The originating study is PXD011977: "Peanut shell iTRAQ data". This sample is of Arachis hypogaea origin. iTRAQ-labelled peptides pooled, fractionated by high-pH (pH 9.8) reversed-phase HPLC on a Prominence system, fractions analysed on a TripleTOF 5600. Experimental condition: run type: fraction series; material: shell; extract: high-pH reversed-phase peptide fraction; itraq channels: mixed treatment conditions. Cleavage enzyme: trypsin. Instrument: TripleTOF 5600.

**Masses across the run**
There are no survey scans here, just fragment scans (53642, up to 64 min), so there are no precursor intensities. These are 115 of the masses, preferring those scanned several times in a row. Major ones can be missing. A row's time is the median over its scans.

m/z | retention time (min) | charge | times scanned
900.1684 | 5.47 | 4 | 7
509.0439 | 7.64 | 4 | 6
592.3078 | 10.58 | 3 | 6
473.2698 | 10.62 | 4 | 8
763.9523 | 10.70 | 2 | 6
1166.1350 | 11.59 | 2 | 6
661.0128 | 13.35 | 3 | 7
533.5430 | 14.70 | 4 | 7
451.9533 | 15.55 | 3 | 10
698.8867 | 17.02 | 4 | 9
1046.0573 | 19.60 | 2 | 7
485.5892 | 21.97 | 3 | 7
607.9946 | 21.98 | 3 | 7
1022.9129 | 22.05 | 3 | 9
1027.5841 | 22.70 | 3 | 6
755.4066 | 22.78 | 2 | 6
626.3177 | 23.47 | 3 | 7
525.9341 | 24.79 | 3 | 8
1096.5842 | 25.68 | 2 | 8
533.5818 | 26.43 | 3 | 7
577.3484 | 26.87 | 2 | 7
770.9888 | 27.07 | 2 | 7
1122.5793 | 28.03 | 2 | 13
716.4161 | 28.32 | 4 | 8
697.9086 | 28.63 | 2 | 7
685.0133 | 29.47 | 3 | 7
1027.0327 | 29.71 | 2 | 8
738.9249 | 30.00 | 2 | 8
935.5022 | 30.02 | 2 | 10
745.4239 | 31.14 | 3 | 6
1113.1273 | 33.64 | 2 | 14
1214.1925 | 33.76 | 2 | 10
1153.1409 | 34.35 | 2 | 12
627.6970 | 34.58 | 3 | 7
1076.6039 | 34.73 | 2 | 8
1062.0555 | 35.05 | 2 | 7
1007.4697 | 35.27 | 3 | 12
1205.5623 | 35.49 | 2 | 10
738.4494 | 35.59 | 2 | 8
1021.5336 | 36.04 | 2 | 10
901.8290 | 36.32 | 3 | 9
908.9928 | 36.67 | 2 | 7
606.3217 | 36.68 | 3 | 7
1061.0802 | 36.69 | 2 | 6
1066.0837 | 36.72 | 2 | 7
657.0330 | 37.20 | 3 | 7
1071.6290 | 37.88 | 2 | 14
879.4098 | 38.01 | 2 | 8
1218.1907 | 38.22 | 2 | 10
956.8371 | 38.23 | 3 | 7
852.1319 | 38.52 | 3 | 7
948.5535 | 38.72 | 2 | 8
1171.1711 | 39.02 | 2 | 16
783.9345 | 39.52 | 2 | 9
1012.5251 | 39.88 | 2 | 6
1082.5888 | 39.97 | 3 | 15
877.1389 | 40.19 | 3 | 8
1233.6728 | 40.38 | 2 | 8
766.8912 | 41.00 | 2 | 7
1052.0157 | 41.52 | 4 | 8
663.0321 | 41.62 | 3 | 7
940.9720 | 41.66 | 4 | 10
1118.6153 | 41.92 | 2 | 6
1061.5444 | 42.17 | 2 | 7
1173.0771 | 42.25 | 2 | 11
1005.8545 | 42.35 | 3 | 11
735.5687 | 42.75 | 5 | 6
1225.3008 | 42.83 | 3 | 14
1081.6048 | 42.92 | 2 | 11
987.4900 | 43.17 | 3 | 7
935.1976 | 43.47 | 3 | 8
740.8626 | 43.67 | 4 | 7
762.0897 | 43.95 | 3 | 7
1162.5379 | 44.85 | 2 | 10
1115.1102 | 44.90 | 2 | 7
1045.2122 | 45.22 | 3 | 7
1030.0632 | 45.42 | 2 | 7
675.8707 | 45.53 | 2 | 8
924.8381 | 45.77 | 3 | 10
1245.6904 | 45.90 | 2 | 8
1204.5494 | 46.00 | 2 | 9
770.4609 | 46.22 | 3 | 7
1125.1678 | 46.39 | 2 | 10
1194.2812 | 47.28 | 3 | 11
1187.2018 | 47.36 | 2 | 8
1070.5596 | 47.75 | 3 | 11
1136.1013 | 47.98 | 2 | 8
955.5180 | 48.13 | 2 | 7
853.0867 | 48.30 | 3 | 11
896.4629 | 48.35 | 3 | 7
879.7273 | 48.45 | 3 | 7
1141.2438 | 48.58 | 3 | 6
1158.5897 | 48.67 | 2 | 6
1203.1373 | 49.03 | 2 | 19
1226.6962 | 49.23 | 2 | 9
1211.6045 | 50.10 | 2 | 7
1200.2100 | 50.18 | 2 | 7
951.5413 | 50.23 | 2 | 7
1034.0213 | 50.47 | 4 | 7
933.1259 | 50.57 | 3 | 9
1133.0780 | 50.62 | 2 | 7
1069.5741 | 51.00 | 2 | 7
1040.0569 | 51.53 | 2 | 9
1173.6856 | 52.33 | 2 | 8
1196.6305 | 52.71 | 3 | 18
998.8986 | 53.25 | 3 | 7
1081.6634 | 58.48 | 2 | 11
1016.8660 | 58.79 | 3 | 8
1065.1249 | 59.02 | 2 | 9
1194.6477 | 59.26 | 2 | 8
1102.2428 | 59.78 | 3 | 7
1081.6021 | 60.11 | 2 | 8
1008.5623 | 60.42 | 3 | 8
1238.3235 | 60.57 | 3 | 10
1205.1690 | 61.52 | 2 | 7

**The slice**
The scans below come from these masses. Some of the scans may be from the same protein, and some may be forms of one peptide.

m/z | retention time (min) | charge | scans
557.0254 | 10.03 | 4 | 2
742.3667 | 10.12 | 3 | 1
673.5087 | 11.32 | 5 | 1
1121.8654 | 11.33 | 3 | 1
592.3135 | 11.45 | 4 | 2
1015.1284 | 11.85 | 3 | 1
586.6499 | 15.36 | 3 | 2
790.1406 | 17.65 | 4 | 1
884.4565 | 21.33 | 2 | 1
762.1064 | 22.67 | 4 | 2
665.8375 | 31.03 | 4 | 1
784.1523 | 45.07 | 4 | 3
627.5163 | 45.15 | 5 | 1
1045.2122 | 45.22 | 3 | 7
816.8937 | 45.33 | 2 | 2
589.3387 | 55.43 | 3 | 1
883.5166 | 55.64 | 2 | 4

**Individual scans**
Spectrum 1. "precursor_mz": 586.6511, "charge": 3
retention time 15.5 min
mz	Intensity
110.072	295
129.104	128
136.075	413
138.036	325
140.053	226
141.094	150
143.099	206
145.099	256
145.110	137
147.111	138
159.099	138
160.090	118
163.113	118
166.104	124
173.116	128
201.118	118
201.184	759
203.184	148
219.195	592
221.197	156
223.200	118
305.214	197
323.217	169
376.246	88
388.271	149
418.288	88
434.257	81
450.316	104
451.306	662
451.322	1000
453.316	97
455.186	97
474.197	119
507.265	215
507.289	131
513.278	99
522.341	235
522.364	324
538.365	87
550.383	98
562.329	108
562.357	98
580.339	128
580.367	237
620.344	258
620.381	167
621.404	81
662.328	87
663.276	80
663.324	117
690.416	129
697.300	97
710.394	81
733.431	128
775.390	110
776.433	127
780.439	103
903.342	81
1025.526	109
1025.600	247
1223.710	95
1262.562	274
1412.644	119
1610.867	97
Annotated peaks: {"451.322": "y1 +K(itraq8)", "550.383": "y2 +V", "1025.526": "y7", "513.278": "y7++", "507.265": "b2 +(itraq8)-SD", "620.344": "b3 +L", "733.431": "b4 +I"}
Peptide: (itraq8)-SDLISDGDTVK(itraq8)
Assignment confidence: probable
Source protein: ATP-dependent (S)-NAD(P)H-hydrate dehydratase (Ahy_A10g050581, A0A445B9V8)

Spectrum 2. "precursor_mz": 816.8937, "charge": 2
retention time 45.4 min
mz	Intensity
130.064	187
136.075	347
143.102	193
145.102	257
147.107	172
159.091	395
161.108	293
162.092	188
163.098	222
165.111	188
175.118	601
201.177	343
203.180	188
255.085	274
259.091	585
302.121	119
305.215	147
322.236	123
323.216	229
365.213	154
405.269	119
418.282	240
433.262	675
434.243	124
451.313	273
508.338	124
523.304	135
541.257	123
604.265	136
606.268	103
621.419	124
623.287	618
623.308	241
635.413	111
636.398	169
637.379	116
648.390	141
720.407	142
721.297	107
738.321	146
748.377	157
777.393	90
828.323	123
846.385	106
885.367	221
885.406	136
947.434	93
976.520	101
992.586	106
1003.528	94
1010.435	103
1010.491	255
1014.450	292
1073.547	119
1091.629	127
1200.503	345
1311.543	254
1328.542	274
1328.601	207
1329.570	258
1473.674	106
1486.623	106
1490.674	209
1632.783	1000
Annotated peaks: {"175.118": "y1 +R", "623.287": "y4 +WFD", "738.321": "y5 +D", "885.406": "y6 +F", "1014.450": "y7 +E", "1200.503": "y8 +W", "1010.491": "b5", "606.268": "y4-NH3", "721.297": "y5-NH3", "405.269": "a1", "720.407": "a3", "1632.783": "prec", "159.091": "immonium W", "305.215": "tag ion"}
Peptide: (itraq8)-QWEFDWFDR
Assignment confidence: secure
Source protein: DExH-box ATP-dependent RNA helicase DExH11 (Ahy_B01g051890, A0A445AN84)

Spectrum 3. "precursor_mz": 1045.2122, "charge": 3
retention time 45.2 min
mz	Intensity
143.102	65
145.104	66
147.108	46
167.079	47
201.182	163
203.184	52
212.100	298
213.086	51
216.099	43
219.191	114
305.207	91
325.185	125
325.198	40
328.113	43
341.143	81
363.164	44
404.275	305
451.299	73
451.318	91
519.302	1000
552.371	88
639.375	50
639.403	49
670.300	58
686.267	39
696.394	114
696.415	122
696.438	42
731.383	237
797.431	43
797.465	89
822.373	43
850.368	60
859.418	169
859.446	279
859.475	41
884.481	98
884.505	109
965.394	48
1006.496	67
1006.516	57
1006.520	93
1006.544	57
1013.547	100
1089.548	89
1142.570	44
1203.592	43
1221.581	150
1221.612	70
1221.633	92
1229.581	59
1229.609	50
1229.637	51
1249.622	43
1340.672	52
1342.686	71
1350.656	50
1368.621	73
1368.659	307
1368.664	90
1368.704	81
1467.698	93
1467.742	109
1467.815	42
Annotated peaks: {"451.318": "y1 +K(itraq8)", "552.371": "y2 +T", "639.403": "y3 +S", "696.415": "y4 +G", "797.465": "y5 +T", "884.505": "y6 +S", "1013.547": "y7 +E", "1142.570": "y8 +E", "1229.609": "y9 +S", "1342.686": "y10 +L", "404.275": "b1 +(itraq8)-V", "519.302": "b2 +D", "731.383": "b4 +PD", "859.446": "b5 +Q", "1006.516": "b6 +F", "1221.612": "b8 +TN", "1368.664": "b9 +F", "1467.742": "b10 +V", "1089.548": "b7-H2O", "1203.592": "b8-H2O", "1350.656": "b9-H2O", "1340.672": "a9", "213.086": "internal-DP", "216.099": "internal-TN", "325.185": "internal-IPN", "328.113": "internal-DPD", "341.143": "internal-PDQ", "363.164": "internal-FTN", "670.300": "internal-PNLSEE"}
Peptide: (itraq8)-VDPDQFTNFVIPNLSEESTGSTK(itraq8)
Assignment confidence: secure
Source protein: TBCC domain-containing protein 1 (Ahy_A06g026663, A0A445CL94)

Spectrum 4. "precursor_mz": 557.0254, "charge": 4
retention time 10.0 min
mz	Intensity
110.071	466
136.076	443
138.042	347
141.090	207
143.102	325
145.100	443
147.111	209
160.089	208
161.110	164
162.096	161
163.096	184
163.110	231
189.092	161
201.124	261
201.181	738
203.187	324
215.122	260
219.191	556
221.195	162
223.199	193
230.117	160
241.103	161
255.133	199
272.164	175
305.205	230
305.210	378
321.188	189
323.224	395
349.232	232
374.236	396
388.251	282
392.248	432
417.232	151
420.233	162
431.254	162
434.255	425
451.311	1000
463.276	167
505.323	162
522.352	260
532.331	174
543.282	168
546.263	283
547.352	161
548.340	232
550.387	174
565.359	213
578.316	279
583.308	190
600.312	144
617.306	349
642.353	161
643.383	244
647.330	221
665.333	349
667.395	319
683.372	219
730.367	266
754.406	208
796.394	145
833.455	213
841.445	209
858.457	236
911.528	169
Annotated peaks: {"451.311": "y1 +K(itraq8)", "667.395": "y3 +SE", "841.445": "y5 +SS", "392.248": "b1 +(itraq8)-S", "463.276": "b2 +A", "578.316": "b3 +D", "665.333": "b4 +S", "796.394": "b5 +M", "647.330": "b4-H2O", "305.210": "tag ion"}
Peptide: (itraq8)-SADSMTGTDLTSSSEK(itraq8)
Assignment confidence: secure
Source protein: DExH-box ATP-dependent RNA helicase DExH11 (Ahy_B01g051890, A0A445AN84)

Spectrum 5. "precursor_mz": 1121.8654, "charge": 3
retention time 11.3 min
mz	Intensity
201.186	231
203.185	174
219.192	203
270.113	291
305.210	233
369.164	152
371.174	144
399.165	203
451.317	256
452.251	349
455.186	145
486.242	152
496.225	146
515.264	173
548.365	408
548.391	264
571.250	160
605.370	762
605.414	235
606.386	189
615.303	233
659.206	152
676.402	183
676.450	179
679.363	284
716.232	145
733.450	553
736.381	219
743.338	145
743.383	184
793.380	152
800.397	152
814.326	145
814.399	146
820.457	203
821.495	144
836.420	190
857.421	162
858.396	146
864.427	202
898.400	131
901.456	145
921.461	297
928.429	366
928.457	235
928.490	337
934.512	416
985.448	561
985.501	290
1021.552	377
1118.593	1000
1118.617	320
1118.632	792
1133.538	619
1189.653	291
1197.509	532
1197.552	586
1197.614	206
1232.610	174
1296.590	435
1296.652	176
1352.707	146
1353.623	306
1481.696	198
Annotated peaks: {"451.317": "y1 +K(itraq8)", "548.365": "y2 +P", "733.450": "y5 +GAG", "934.512": "y8 +GGS", "1021.552": "y9 +S", "1118.617": "y10 +P", "1189.653": "y11 +A", "1352.707": "y12 +Y", "452.251": "b1 +(itraq8)-M(ox)", "615.303": "b2 +Y", "743.383": "b3 +Q", "800.397": "b4 +G", "857.421": "b5 +G", "928.457": "b6 +A", "1197.552": "b9 +GPD", "1353.623": "b11 +VG", "1481.696": "b13 +GA", "305.210": "tag ion"}
Peptide: (itraq8)-M(ox)YQGGAGPDVGGAGAGDDDYAPSGGSGAGPK(itraq8)
Assignment confidence: secure
Source protein: Heat shock cognate 70 kDa protein (Ahy_A06g027863, A0A445CQ19)

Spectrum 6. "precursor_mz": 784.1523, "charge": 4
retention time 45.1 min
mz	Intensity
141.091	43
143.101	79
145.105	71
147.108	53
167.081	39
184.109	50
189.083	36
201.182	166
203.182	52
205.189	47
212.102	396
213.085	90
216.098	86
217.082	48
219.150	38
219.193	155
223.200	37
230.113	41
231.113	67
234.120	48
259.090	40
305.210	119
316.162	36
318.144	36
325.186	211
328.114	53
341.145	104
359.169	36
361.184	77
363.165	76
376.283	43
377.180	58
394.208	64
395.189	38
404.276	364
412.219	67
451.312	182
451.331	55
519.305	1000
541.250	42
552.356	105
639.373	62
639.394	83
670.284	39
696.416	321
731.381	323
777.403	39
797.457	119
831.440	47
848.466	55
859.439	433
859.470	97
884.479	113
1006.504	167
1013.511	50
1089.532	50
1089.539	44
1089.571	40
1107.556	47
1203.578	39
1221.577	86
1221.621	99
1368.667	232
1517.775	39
The same neutral mass as scan 3, in a different charge state and at about the same time. Shared peaks include that scan's b4, b5, b6, b9, y1, y3, y4 and y5.
Annotated peaks: {"451.312": "y1 +K(itraq8)", "552.356": "y2 +T", "639.394": "y3 +S", "696.416": "y4 +G", "797.457": "y5 +T", "884.479": "y6 +S", "777.403": "y12++", "404.276": "b1 +(itraq8)-V", "519.305": "b2 +D", "731.381": "b4 +PD", "859.439": "b5 +Q", "1006.504": "b6 +F", "1107.556": "b7 +T", "1221.577": "b8 +N", "1368.667": "b9 +F", "1089.539": "b7-H2O", "1203.578": "b8-H2O", "376.283": "a1", "831.440": "a5", "184.109": "internal-PN-CO", "212.102": "internal-PN", "213.085": "internal-DP", "216.098": "internal-TN", "217.082": "internal-SE", "259.090": "internal-EE", "325.186": "internal-IPN", "328.114": "internal-DPD", "341.145": "internal-PDQ", "359.169": "internal-QFT-H2O", "361.184": "internal-NFV", "363.165": "internal-FTN", "377.180": "internal-QFT", "412.219": "internal-PNLS", "305.210": "tag ion"}
Peptide: (itraq8)-VDPDQFTNFVIPNLSEESTGSTK(itraq8)
Assignment confidence: secure
Source protein: TBCC domain-containing protein 1 (Ahy_A06g026663, A0A445CL94)

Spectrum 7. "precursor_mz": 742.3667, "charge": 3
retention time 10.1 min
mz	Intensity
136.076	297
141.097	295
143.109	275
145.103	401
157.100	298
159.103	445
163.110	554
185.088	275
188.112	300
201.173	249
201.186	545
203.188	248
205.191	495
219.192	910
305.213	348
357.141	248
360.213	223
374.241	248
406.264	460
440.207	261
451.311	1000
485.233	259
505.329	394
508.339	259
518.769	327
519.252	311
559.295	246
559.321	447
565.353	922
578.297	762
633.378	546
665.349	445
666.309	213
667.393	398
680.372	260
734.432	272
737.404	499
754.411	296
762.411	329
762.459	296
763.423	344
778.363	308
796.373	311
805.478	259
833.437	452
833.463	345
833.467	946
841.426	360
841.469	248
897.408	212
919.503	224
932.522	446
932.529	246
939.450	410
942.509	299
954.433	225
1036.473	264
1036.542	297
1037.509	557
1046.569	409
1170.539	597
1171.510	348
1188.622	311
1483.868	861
The same neutral mass as scan 4, in a different charge state and at about the same time. The peaks in common include that scan's b4, y1 and y3.
Annotated peaks: {"451.311": "y1 +K(itraq8)", "667.393": "y3 +SE", "754.411": "y4 +S", "841.469": "y5 +S", "942.509": "y6 +T", "578.297": "b3 +(itraq8)-SAD", "665.349": "b4 +S", "796.373": "b5 +M", "954.433": "b7 +TG", "1170.539": "b9 +TD", "737.404": "y4-NH3", "778.363": "b5-H2O", "305.213": "tag ion"}
Peptide: (itraq8)-SADSMTGTDLTSSSEK(itraq8)
Assignment confidence: secure
Source protein: DExH-box ATP-dependent RNA helicase DExH11 (Ahy_B01g051890, A0A445AN84)

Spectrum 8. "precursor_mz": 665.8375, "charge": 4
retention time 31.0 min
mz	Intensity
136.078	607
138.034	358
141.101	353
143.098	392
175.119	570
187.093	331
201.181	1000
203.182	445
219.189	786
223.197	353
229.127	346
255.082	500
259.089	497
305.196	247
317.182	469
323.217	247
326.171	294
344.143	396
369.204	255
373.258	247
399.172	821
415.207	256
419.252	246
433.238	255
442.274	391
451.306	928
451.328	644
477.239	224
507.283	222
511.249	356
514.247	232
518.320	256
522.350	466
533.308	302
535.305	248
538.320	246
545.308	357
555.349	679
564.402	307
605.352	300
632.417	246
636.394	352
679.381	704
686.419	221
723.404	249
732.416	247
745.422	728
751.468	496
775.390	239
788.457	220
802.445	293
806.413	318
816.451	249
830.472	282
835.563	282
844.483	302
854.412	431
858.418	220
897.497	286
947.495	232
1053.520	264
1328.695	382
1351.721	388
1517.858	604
Annotated peaks: {"175.119": "y1 +R", "373.258": "y3 +VV", "545.308": "y5 +GD", "745.422": "y7 +SI", "844.483": "y8 +V", "1053.520": "y20++", "442.274": "b1 +(itraq8)-H", "555.349": "b2 +I", "751.468": "b4 +PV", "538.320": "b7-H2O++"}
Peptide: (itraq8)-HIPVINDDSGM(ox)IGM(ox)VSIGDVVR
Assignment confidence: probable
Source protein: CBS domain-containing protein (Ahy_B07g087366, A0A444YBV0)

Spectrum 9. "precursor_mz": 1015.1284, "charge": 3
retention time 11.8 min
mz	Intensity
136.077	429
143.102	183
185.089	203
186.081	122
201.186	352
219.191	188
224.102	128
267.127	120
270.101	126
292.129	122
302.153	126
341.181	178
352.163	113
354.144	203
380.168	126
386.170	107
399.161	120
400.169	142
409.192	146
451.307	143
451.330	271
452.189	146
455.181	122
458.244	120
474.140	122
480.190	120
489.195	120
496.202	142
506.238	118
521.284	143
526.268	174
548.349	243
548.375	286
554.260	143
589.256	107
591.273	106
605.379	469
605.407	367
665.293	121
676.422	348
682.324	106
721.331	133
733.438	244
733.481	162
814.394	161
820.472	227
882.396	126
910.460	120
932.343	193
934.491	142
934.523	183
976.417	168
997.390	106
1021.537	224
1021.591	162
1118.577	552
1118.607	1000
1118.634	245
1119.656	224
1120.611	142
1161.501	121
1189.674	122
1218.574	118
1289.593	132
Relative to scan 5, the neutral mass is about 320.21 Da lighter. Shared peaks include that scan's y2, y5, y8 and y10. Moved by the same mass: scan 5's b4 to 480.190, b13 to 1161.501.
Annotated peaks: {"548.375": "y2 +PK(itraq8)", "676.422": "y4 +AG", "733.438": "y5 +G", "820.472": "y6 +S", "934.523": "y8 +GG", "1118.607": "y10 +PS", "1218.574": "y25++", "480.190": "b4", "976.417": "b10", "1161.501": "b13 +GGA", "136.077": "immonium Y"}
Peptide: MYQGGAGPDVGGAGAGDDDYAPSGGSGAGPK(itraq8)
Assignment confidence: probable
Source protein: Heat shock cognate 70 kDa protein (Ahy_A06g027863, A0A445CQ19)

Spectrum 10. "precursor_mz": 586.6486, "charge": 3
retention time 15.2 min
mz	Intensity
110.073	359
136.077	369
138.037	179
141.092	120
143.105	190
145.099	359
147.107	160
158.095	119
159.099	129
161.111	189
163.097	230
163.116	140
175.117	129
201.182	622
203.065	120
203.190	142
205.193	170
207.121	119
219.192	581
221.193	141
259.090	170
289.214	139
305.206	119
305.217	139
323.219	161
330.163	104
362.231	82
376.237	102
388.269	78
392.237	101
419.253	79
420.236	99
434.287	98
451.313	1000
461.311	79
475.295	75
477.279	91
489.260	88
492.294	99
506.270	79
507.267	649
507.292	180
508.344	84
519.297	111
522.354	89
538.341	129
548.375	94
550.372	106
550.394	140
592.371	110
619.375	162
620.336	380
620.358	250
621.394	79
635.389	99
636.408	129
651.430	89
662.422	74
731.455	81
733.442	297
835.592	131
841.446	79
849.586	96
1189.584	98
Same precursor as scan 1 and at about the same time. Recurring here: scan 1's b2, b3, b4, y1 and y2.
Annotated peaks: {"451.313": "y1 +K(itraq8)", "550.394": "y2 +V", "651.430": "y3 +T", "507.267": "b2 +(itraq8)-SD", "620.358": "b3 +L", "733.442": "b4 +I", "434.287": "y1-NH3", "489.260": "b2-H2O", "592.371": "a3"}
Peptide: (itraq8)-SDLISDGDTVK(itraq8)
Assignment confidence: secure
Source protein: ATP-dependent (S)-NAD(P)H-hydrate dehydratase (Ahy_A10g050581, A0A445B9V8)

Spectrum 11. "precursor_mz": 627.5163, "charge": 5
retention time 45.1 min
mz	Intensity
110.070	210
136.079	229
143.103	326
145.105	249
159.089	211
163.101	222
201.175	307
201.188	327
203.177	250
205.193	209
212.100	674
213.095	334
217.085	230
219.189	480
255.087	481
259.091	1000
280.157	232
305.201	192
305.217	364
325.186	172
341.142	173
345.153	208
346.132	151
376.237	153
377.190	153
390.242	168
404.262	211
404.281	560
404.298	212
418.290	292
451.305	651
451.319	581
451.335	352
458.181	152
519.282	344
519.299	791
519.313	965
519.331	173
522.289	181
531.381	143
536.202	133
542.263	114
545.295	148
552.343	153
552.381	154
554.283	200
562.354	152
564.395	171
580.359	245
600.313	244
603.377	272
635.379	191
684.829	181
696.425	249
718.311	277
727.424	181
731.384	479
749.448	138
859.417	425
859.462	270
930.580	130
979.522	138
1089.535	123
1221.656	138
The same neutral mass as scan 6, at another charge and at about the same time. The peaks in common include scan 6's b1, b2, b4, y1 and y4.
Annotated peaks: {"451.319": "y1 +K(itraq8)", "696.425": "y4 +GST", "404.281": "b1 +(itraq8)-V", "519.313": "b2 +D", "731.384": "b4 +PD", "859.462": "b5 +Q", "1089.535": "b7-H2O", "305.217": "tag ion"}
Peptide: (itraq8)-VDPDQFTNFVIPNLSEESTGSTK(itraq8)
Assignment confidence: probable
Source protein: TBCC domain-containing protein 1 (Ahy_A06g026663, A0A445CL94)

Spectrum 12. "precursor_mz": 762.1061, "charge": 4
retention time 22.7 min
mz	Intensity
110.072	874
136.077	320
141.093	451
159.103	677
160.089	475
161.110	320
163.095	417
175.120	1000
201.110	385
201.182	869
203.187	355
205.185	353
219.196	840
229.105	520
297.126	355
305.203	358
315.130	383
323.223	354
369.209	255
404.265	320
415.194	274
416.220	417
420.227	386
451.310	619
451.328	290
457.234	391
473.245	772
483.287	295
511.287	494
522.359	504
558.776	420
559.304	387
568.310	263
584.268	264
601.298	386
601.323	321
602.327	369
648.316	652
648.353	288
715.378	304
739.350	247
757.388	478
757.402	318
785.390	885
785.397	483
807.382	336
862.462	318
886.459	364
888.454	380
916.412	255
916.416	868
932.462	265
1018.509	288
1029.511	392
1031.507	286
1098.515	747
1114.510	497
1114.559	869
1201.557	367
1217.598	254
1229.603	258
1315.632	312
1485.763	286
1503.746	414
Annotated peaks: {"175.120": "y1 +R", "160.089": "y3++ +GS", "416.220": "y4 +P", "473.245": "y5 +G", "601.298": "y6 +Q", "886.459": "y8 +WV", "1114.559": "y10 +PM", "1201.557": "y11 +S", "1315.632": "y12 +N", "648.316": "b3 +(itraq8)-DNN", "785.390": "b4 +H", "916.416": "b5 +M", "1029.511": "b6 +I", "558.776": "b7++ +S", "1229.603": "b8 +L", "1485.763": "b10 +QQ", "584.268": "y6-NH3", "1098.515": "b7-H2O", "757.388": "a4", "110.072": "immonium H"}
Peptide: (itraq8)-DNNHMISLQQNENSPMWVQGPGSR isolated at M+2
Assignment confidence: uncertain
Runners-up: (itraq8)-DNNHMISLQQN(deam)ENSPMWVQGPGSR isolated at M+1 [outside chance]; (itraq8)-DNNHMISLQQNEN(deam)SPMWVQGPGSR isolated at M+1 [outside chance]; (itraq8)-DNNHMISLQQ(deam)NENSPMWVQGPGSR isolated at M+1 [outside chance]
Source protein: GBF-interacting protein 1 N-terminal domain-containing protein (Ahy_B03g061645, A0A444ZRL1)

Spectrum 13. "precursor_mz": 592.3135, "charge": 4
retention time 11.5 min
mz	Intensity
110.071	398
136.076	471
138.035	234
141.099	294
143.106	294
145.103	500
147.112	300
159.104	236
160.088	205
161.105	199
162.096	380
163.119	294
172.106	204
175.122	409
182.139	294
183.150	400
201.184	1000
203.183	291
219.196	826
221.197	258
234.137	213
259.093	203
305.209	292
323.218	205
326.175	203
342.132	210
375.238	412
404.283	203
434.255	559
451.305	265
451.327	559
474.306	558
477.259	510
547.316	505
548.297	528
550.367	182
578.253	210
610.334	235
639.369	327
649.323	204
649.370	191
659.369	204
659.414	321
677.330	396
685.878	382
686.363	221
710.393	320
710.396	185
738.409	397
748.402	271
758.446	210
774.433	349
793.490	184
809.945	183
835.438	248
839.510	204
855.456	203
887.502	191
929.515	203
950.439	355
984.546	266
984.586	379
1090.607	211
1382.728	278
Annotated peaks: {"175.122": "y1 +R", "375.238": "y3 +LS", "474.306": "y4 +V", "887.502": "y8", "984.546": "y9 +P", "809.945": "y12++ +SDK(itraq8)", "434.255": "b1 +(itraq8)-E", "548.297": "b3 +GG", "677.330": "b4 +E", "950.439": "b7 +ASD", "1382.728": "b8 +K(itraq8)", "929.515": "y15-H2O++"}
Peptide: (itraq8)-EGGEASDK(itraq8)PIDNAVLSR
Assignment confidence: secure
Source protein: non-specific serine/threonine protein kinase (Ahy_B06g079794, A0A444YG60)

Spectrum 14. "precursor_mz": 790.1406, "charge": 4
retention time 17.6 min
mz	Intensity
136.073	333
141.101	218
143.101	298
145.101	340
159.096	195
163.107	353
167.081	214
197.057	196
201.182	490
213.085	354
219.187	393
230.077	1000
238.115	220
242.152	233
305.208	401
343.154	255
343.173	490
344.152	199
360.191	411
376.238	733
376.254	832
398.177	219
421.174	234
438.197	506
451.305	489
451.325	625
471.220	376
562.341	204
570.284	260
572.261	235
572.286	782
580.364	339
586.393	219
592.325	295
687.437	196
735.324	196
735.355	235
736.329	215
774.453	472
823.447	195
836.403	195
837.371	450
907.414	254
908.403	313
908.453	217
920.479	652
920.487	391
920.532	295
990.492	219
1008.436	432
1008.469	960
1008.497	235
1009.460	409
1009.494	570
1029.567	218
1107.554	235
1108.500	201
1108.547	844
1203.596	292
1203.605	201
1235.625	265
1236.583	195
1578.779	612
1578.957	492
Annotated peaks: {"451.325": "y1 +K(itraq8)", "580.364": "y2 +E", "823.447": "y4 +NE", "920.487": "y5 +P", "1203.605": "y8 +PDA", "376.254": "b1 +(itraq8)-A", "586.393": "b3 +PL", "687.437": "b4 +T", "774.453": "b5 +S", "562.341": "y2-H2O", "136.073": "immonium Y"}
Peptide: (itraq8)-APLTSPSATAESYTSADPDAPNEEK(itraq8)
Assignment confidence: probable
Source protein: Protein SLOW GREEN 1 (Ahy_A06g026085, A0A445CJE1)

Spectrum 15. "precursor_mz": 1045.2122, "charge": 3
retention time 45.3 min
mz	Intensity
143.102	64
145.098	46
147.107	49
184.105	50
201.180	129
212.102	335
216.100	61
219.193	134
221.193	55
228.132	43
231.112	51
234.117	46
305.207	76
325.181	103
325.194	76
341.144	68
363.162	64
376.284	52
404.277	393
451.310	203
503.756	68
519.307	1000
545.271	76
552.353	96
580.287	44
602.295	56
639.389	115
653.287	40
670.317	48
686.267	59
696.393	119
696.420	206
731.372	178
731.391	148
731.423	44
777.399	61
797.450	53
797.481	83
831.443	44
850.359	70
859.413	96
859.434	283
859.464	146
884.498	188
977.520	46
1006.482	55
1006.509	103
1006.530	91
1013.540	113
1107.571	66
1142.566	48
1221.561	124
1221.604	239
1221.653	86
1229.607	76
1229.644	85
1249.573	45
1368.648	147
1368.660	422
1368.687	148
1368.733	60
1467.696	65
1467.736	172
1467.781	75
The same precursor as scan 3 and at about the same time. Recurring here: scan 3's y1, y3, y4, y5, y6, y7, y8 and y9.
Annotated peaks: {"451.310": "y1 +K(itraq8)", "639.389": "y3 +ST", "696.420": "y4 +G", "797.481": "y5 +T", "884.498": "y6 +S", "1013.540": "y7 +E", "1142.566": "y8 +E", "1229.607": "y9 +S", "777.399": "y12++ +PNL", "404.277": "b1 +(itraq8)-V", "519.307": "b2 +D", "731.391": "b4 +PD", "859.434": "b5 +Q", "1006.509": "b6 +F", "1107.571": "b7 +T", "1221.604": "b8 +N", "1368.687": "b9 +F", "1467.736": "b10 +V", "376.284": "a1", "831.443": "a5", "212.102": "internal-PN", "228.132": "internal-NL", "341.144": "internal-PDQ"}
Peptide: (itraq8)-VDPDQFTNFVIPNLSEESTGSTK(itraq8)
Assignment confidence: secure
Source protein: TBCC domain-containing protein 1 (Ahy_A06g026663, A0A445CL94)

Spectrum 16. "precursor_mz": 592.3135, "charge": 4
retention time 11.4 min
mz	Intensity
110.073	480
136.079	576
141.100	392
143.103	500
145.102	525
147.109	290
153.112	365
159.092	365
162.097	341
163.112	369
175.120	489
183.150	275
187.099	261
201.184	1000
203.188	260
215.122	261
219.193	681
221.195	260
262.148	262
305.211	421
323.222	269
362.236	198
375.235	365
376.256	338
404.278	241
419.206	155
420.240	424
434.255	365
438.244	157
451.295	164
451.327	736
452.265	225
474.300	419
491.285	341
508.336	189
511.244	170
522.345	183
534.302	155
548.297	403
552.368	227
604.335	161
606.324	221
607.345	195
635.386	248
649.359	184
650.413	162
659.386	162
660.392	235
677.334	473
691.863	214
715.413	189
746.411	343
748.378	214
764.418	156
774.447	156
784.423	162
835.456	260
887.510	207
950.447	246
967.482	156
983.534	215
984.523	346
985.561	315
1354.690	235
Same precursor as scan 13 and at about the same time. Recurring here: scan 13's b1, b3, b4, b7, y1, y3, y4 and y8.
Annotated peaks: {"175.120": "y1 +R", "262.148": "y2 +S", "375.235": "y3 +L", "474.300": "y4 +V", "659.386": "y6 +NA", "887.510": "y8 +ID", "434.255": "b1 +(itraq8)-E", "491.285": "b2 +G", "548.297": "b3 +G", "677.334": "b4 +E", "748.378": "b5 +A", "950.447": "b7 +SD", "691.863": "b8++ +K(itraq8)", "305.211": "tag ion"}
Peptide: (itraq8)-EGGEASDK(itraq8)PIDNAVLSR
Assignment confidence: secure
Source protein: non-specific serine/threonine protein kinase (Ahy_B06g079794, A0A444YG60)

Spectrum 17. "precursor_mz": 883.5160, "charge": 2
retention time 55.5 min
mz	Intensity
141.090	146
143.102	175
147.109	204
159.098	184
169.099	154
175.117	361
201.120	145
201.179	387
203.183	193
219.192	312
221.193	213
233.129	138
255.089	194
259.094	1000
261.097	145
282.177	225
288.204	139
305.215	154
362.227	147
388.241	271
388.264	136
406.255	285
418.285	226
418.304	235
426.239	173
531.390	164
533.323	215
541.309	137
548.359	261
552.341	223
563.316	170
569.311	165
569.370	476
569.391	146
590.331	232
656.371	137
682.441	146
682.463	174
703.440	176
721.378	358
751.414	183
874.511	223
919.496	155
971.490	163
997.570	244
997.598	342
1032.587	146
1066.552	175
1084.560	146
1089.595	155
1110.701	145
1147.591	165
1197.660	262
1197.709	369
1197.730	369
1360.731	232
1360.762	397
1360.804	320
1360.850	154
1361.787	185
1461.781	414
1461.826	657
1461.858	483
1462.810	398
Annotated peaks: {"175.117": "y1 +R", "288.204": "y2 +L", "569.370": "y5 +PAL", "682.463": "y6 +L", "997.598": "y9 +DSL", "1110.701": "y10 +I", "1197.730": "y11 +S", "1360.804": "y12 +Y", "406.255": "b1 +(itraq8)-T", "569.311": "b2 +Y", "971.490": "b6", "1084.560": "b7 +L", "1197.660": "b8 +L", "552.341": "y5-NH3", "751.414": "b4-H2O", "1066.552": "b7-H2O", "874.511": "prec-H2O++"}
Peptide: (itraq8)-TYSIDSLLPALLR
Assignment confidence: secure
Source protein: TOG domain-containing protein (Ahy_B06g081942, A0A444YMG4)

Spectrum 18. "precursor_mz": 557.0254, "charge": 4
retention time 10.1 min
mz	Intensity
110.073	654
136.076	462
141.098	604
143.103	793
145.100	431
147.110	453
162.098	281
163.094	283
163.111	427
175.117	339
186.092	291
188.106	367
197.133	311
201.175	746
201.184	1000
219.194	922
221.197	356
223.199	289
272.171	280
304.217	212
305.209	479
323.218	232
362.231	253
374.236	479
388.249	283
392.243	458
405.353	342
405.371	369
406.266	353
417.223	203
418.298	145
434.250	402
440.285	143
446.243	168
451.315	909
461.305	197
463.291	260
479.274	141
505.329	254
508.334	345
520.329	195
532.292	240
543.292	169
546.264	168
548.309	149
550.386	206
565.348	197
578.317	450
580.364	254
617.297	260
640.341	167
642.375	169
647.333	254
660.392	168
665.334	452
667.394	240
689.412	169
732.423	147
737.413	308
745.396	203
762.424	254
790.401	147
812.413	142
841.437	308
The same precursor as scan 4 and at about the same time. Shared peaks include scan 4's b1, b3, b4, y1 and y3.
Annotated peaks: {"451.315": "y1 +K(itraq8)", "580.364": "y2 +E", "667.394": "y3 +S", "392.243": "b1 +(itraq8)-S", "463.291": "b2 +A", "578.317": "b3 +D", "665.334": "b4 +S", "647.333": "b4-H2O"}
Peptide: (itraq8)-SADSMTGTDLTSSSEK(itraq8)
Assignment confidence: probable
Source protein: DExH-box ATP-dependent RNA helicase DExH11 (Ahy_B01g051890, A0A445AN84)

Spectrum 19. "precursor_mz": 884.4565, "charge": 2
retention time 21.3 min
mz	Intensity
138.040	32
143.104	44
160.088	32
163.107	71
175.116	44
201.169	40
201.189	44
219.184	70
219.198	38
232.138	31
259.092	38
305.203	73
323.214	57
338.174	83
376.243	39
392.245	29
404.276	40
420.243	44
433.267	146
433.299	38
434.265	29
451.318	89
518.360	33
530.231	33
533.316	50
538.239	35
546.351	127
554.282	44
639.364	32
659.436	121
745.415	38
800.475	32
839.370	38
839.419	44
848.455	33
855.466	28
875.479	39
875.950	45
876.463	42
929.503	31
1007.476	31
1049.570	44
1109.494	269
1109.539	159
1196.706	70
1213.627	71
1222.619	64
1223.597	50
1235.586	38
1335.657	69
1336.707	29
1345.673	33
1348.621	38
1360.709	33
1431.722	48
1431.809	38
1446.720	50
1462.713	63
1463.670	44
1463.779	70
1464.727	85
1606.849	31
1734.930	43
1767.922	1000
Annotated peaks: {"175.116": "y1 +R", "232.138": "y2 +G", "1109.494": "y10", "1335.657": "y12 +LL", "433.267": "b1 +(itraq8)-Q", "546.351": "b2 +L", "659.436": "b3 +L", "518.360": "a2", "875.950": "prec-NH3++", "1767.922": "prec"}
Peptide: (itraq8)-QLLPGEYTQMAGR
Assignment confidence: probable
Source protein: DExH-box ATP-dependent RNA helicase DExH11 (Ahy_B01g051890, A0A445AN84)

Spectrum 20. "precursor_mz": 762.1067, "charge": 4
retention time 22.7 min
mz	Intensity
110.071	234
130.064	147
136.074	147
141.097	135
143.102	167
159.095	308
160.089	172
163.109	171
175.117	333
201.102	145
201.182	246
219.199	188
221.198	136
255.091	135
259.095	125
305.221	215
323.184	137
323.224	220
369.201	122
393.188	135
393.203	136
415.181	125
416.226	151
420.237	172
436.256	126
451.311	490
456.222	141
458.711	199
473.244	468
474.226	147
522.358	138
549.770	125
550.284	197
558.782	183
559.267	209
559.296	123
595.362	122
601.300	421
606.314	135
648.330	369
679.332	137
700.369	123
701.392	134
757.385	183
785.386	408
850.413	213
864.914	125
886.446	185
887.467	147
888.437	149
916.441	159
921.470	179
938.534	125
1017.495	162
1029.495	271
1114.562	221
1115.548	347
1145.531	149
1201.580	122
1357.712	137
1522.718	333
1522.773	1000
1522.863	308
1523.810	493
Annotated peaks: {"175.117": "y1 +R", "160.089": "y3++ +GS", "416.226": "y4 +P", "473.244": "y5 +G", "601.300": "y6 +Q", "700.369": "y7 +V", "886.446": "y8 +W", "1017.495": "y9 +M", "1114.562": "y10 +P", "1201.580": "y11 +S", "420.237": "b1 +(itraq8)-D", "648.330": "b3 +NN", "785.386": "b4 +H", "393.203": "b4++", "916.441": "b5 +M", "458.711": "b5++", "1029.495": "b6 +I", "558.782": "b7++ +S", "679.332": "b9++ +LQ", "864.914": "b12++ +QNE", "456.222": "y5-NH3", "549.770": "b7-H2O++", "606.314": "b8-H2O++", "757.385": "a4", "415.181": "internal-PMW", "110.071": "immonium H"}
Peptide: (itraq8)-DNNHMISLQQNENSPMWVQGPGSR isolated at M+2
Assignment confidence: uncertain
Runners-up: (itraq8)-DNNHMISLQQNEN(deam)SPMWVQGPGSR isolated at M+1 [uncertain]
Source protein: GBF-interacting protein 1 N-terminal domain-containing protein (Ahy_B03g061645, A0A444ZRL1)

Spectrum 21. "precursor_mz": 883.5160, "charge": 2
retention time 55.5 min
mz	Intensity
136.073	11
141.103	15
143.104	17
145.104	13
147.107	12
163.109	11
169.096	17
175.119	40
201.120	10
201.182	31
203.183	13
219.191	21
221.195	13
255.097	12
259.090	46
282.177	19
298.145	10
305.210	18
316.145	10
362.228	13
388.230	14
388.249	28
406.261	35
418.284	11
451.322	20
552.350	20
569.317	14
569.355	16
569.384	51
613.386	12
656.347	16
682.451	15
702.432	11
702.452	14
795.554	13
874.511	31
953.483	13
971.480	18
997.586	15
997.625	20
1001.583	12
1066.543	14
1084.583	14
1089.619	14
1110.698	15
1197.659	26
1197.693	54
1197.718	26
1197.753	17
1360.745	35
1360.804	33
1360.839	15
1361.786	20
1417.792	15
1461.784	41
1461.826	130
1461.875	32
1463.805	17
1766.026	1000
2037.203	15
Same precursor as scan 17 and at about the same time. Shared peaks include scan 17's b7, b8, y1, y6, y9, y10, y11 and y12.
Annotated peaks: {"175.119": "y1 +R", "569.384": "y5", "682.451": "y6 +L", "795.554": "y7 +L", "997.586": "y9 +DS", "1110.698": "y10 +I", "1197.718": "y11 +S", "1360.804": "y12 +Y", "406.261": "b1 +(itraq8)-T", "569.317": "b2 +Y", "656.347": "b3 +S", "971.480": "b6 +IDS", "1084.583": "b7 +L", "1197.659": "b8 +L", "552.350": "y5-NH3", "953.483": "b6-H2O", "874.511": "prec-H2O++", "1766.026": "prec", "136.073": "immonium Y"}
Peptide: (itraq8)-TYSIDSLLPALLR
Assignment confidence: secure
Source protein: TOG domain-containing protein (Ahy_B06g081942, A0A444YMG4)

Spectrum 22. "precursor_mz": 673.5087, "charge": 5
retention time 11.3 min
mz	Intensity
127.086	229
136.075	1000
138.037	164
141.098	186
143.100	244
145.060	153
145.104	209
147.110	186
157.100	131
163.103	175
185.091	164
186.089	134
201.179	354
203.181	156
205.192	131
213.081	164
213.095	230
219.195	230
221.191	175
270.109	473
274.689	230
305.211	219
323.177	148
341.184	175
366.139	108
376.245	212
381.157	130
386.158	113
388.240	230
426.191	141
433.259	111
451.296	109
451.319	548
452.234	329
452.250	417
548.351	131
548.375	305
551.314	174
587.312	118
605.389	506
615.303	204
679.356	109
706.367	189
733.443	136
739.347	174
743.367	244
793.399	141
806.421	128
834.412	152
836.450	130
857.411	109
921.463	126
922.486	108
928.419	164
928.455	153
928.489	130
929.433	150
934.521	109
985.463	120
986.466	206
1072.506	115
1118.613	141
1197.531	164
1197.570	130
The same neutral mass as scan 5, at another charge and at about the same time. Shared peaks include scan 5's b5, b6, b9, y1, y2, y5, y8 and y10.
Annotated peaks: {"451.319": "y1 +K(itraq8)", "548.375": "y2 +P", "274.689": "y2++", "605.389": "y3 +G", "733.443": "y5 +GA", "934.521": "y8 +GGS", "1118.613": "y10 +PS", "452.250": "b1 +(itraq8)-M(ox)", "615.303": "b2 +Y", "743.367": "b3 +Q", "857.411": "b5 +GG", "928.455": "b6 +A", "985.463": "b7 +G", "1197.570": "b9 +PD", "551.314": "b2-CH4SO", "587.312": "a2", "186.089": "internal-GGA", "270.109": "internal-GPD", "136.075": "immonium Y", "305.211": "tag ion"}
Peptide: (itraq8)-M(ox)YQGGAGPDVGGAGAGDDDYAPSGGSGAGPK(itraq8)
Assignment confidence: probable
Source protein: Heat shock cognate 70 kDa protein (Ahy_A06g027863, A0A445CQ19)

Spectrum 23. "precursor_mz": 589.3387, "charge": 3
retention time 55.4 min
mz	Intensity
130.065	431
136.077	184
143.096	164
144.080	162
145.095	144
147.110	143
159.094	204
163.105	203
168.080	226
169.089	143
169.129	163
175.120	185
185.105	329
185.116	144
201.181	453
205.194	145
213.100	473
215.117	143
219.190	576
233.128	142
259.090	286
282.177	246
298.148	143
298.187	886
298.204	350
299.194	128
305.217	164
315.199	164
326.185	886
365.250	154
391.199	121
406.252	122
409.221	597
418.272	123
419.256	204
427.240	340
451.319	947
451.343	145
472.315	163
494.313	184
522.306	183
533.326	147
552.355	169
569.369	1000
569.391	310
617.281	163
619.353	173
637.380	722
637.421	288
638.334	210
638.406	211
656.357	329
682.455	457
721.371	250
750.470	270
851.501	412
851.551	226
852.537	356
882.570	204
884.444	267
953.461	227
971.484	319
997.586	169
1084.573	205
Same neutral mass as scan 17, in a different charge state and at about the same time. Recurring here: scan 17's b1, b6, b7, y1, y5, y6 and y9.
Annotated peaks: {"175.120": "y1 +R", "472.315": "y4 +ALL", "569.369": "y5 +P", "682.455": "y6 +L", "882.570": "y8 +SL", "997.586": "y9 +D", "406.252": "b1 +(itraq8)-T", "656.357": "b3 +YS", "884.444": "b5 +ID", "971.484": "b6 +S", "1084.573": "b7 +L", "552.355": "y5-NH3", "638.334": "b3-H2O", "953.461": "b6-H2O", "136.077": "immonium Y"}
Peptide: (itraq8)-TYSIDSLLPALLR
Assignment confidence: secure
Source protein: TOG domain-containing protein (Ahy_B06g081942, A0A444YMG4)

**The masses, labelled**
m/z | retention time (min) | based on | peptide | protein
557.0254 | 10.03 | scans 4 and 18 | (itraq8)-SADSMTGTDLTSSSEK(itraq8) | DExH-box ATP-dependent RNA helicase DExH11 (A0A445AN84)
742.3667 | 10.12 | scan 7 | (itraq8)-SADSMTGTDLTSSSEK(itraq8) | DExH-box ATP-dependent RNA helicase DExH11 (A0A445AN84)
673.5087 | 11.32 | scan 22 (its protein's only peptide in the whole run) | (itraq8)-M(ox)YQGGAGPDVGGAGAGDDDYAPSGGSGAGPK(itraq8) | Heat shock cognate 70 kDa protein (A0A445CQ19) (rests on one peptide)
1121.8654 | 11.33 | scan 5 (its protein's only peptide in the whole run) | (itraq8)-M(ox)YQGGAGPDVGGAGAGDDDYAPSGGSGAGPK(itraq8) | Heat shock cognate 70 kDa protein (A0A445CQ19) (rests on one peptide)
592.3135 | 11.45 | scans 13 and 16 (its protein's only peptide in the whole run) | (itraq8)-EGGEASDK(itraq8)PIDNAVLSR | non-specific serine/threonine protein kinase (A0A444YG60) (rests on one peptide)
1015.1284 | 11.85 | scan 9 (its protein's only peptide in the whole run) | MYQGGAGPDVGGAGAGDDDYAPSGGSGAGPK(itraq8) | Heat shock cognate 70 kDa protein (A0A445CQ19) (rests on one peptide)
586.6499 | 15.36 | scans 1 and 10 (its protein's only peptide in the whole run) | (itraq8)-SDLISDGDTVK(itraq8) | ATP-dependent (S)-NAD(P)H-hydrate dehydratase (A0A445B9V8) (rests on one peptide)
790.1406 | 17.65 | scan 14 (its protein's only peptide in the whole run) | (itraq8)-APLTSPSATAESYTSADPDAPNEEK(itraq8) | Protein SLOW GREEN 1 (A0A445CJE1) (rests on one peptide)
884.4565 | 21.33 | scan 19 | (itraq8)-QLLPGEYTQMAGR | DExH-box ATP-dependent RNA helicase DExH11 (A0A445AN84)
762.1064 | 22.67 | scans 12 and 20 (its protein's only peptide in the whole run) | (itraq8)-DNNHMISLQQNENSPMWVQGPGSR isolated at M+2 (uncertain) | GBF-interacting protein 1 N-terminal domain-containing protein (A0A444ZRL1) (rests on one peptide)
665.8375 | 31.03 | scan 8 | (itraq8)-HIPVINDDSGM(ox)IGM(ox)VSIGDVVR | CBS domain-containing protein (A0A444YBV0)
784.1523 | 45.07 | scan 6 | (itraq8)-VDPDQFTNFVIPNLSEESTGSTK(itraq8) | TBCC domain-containing protein 1 (A0A445CL94)
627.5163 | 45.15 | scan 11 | (itraq8)-VDPDQFTNFVIPNLSEESTGSTK(itraq8) | TBCC domain-containing protein 1 (A0A445CL94)
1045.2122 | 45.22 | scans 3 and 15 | (itraq8)-VDPDQFTNFVIPNLSEESTGSTK(itraq8) | TBCC domain-containing protein 1 (A0A445CL94)
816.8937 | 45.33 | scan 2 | (itraq8)-QWEFDWFDR | DExH-box ATP-dependent RNA helicase DExH11 (A0A445AN84)
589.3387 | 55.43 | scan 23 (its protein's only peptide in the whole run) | (itraq8)-TYSIDSLLPALLR | TOG domain-containing protein (A0A444YMG4) (rests on one peptide)
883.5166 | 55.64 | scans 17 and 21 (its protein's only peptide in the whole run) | (itraq8)-TYSIDSLLPALLR | TOG domain-containing protein (A0A444YMG4) (rests on one peptide)

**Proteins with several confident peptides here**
- Scans 2, 4, 7, 18 and 19: 3 peptides of DExH-box ATP-dependent RNA helicase DExH11 (Ahy_B01g051890, A0A445AN84). These scans cover residues 84-92, 662-677 and 771-783 of its 1346 residues.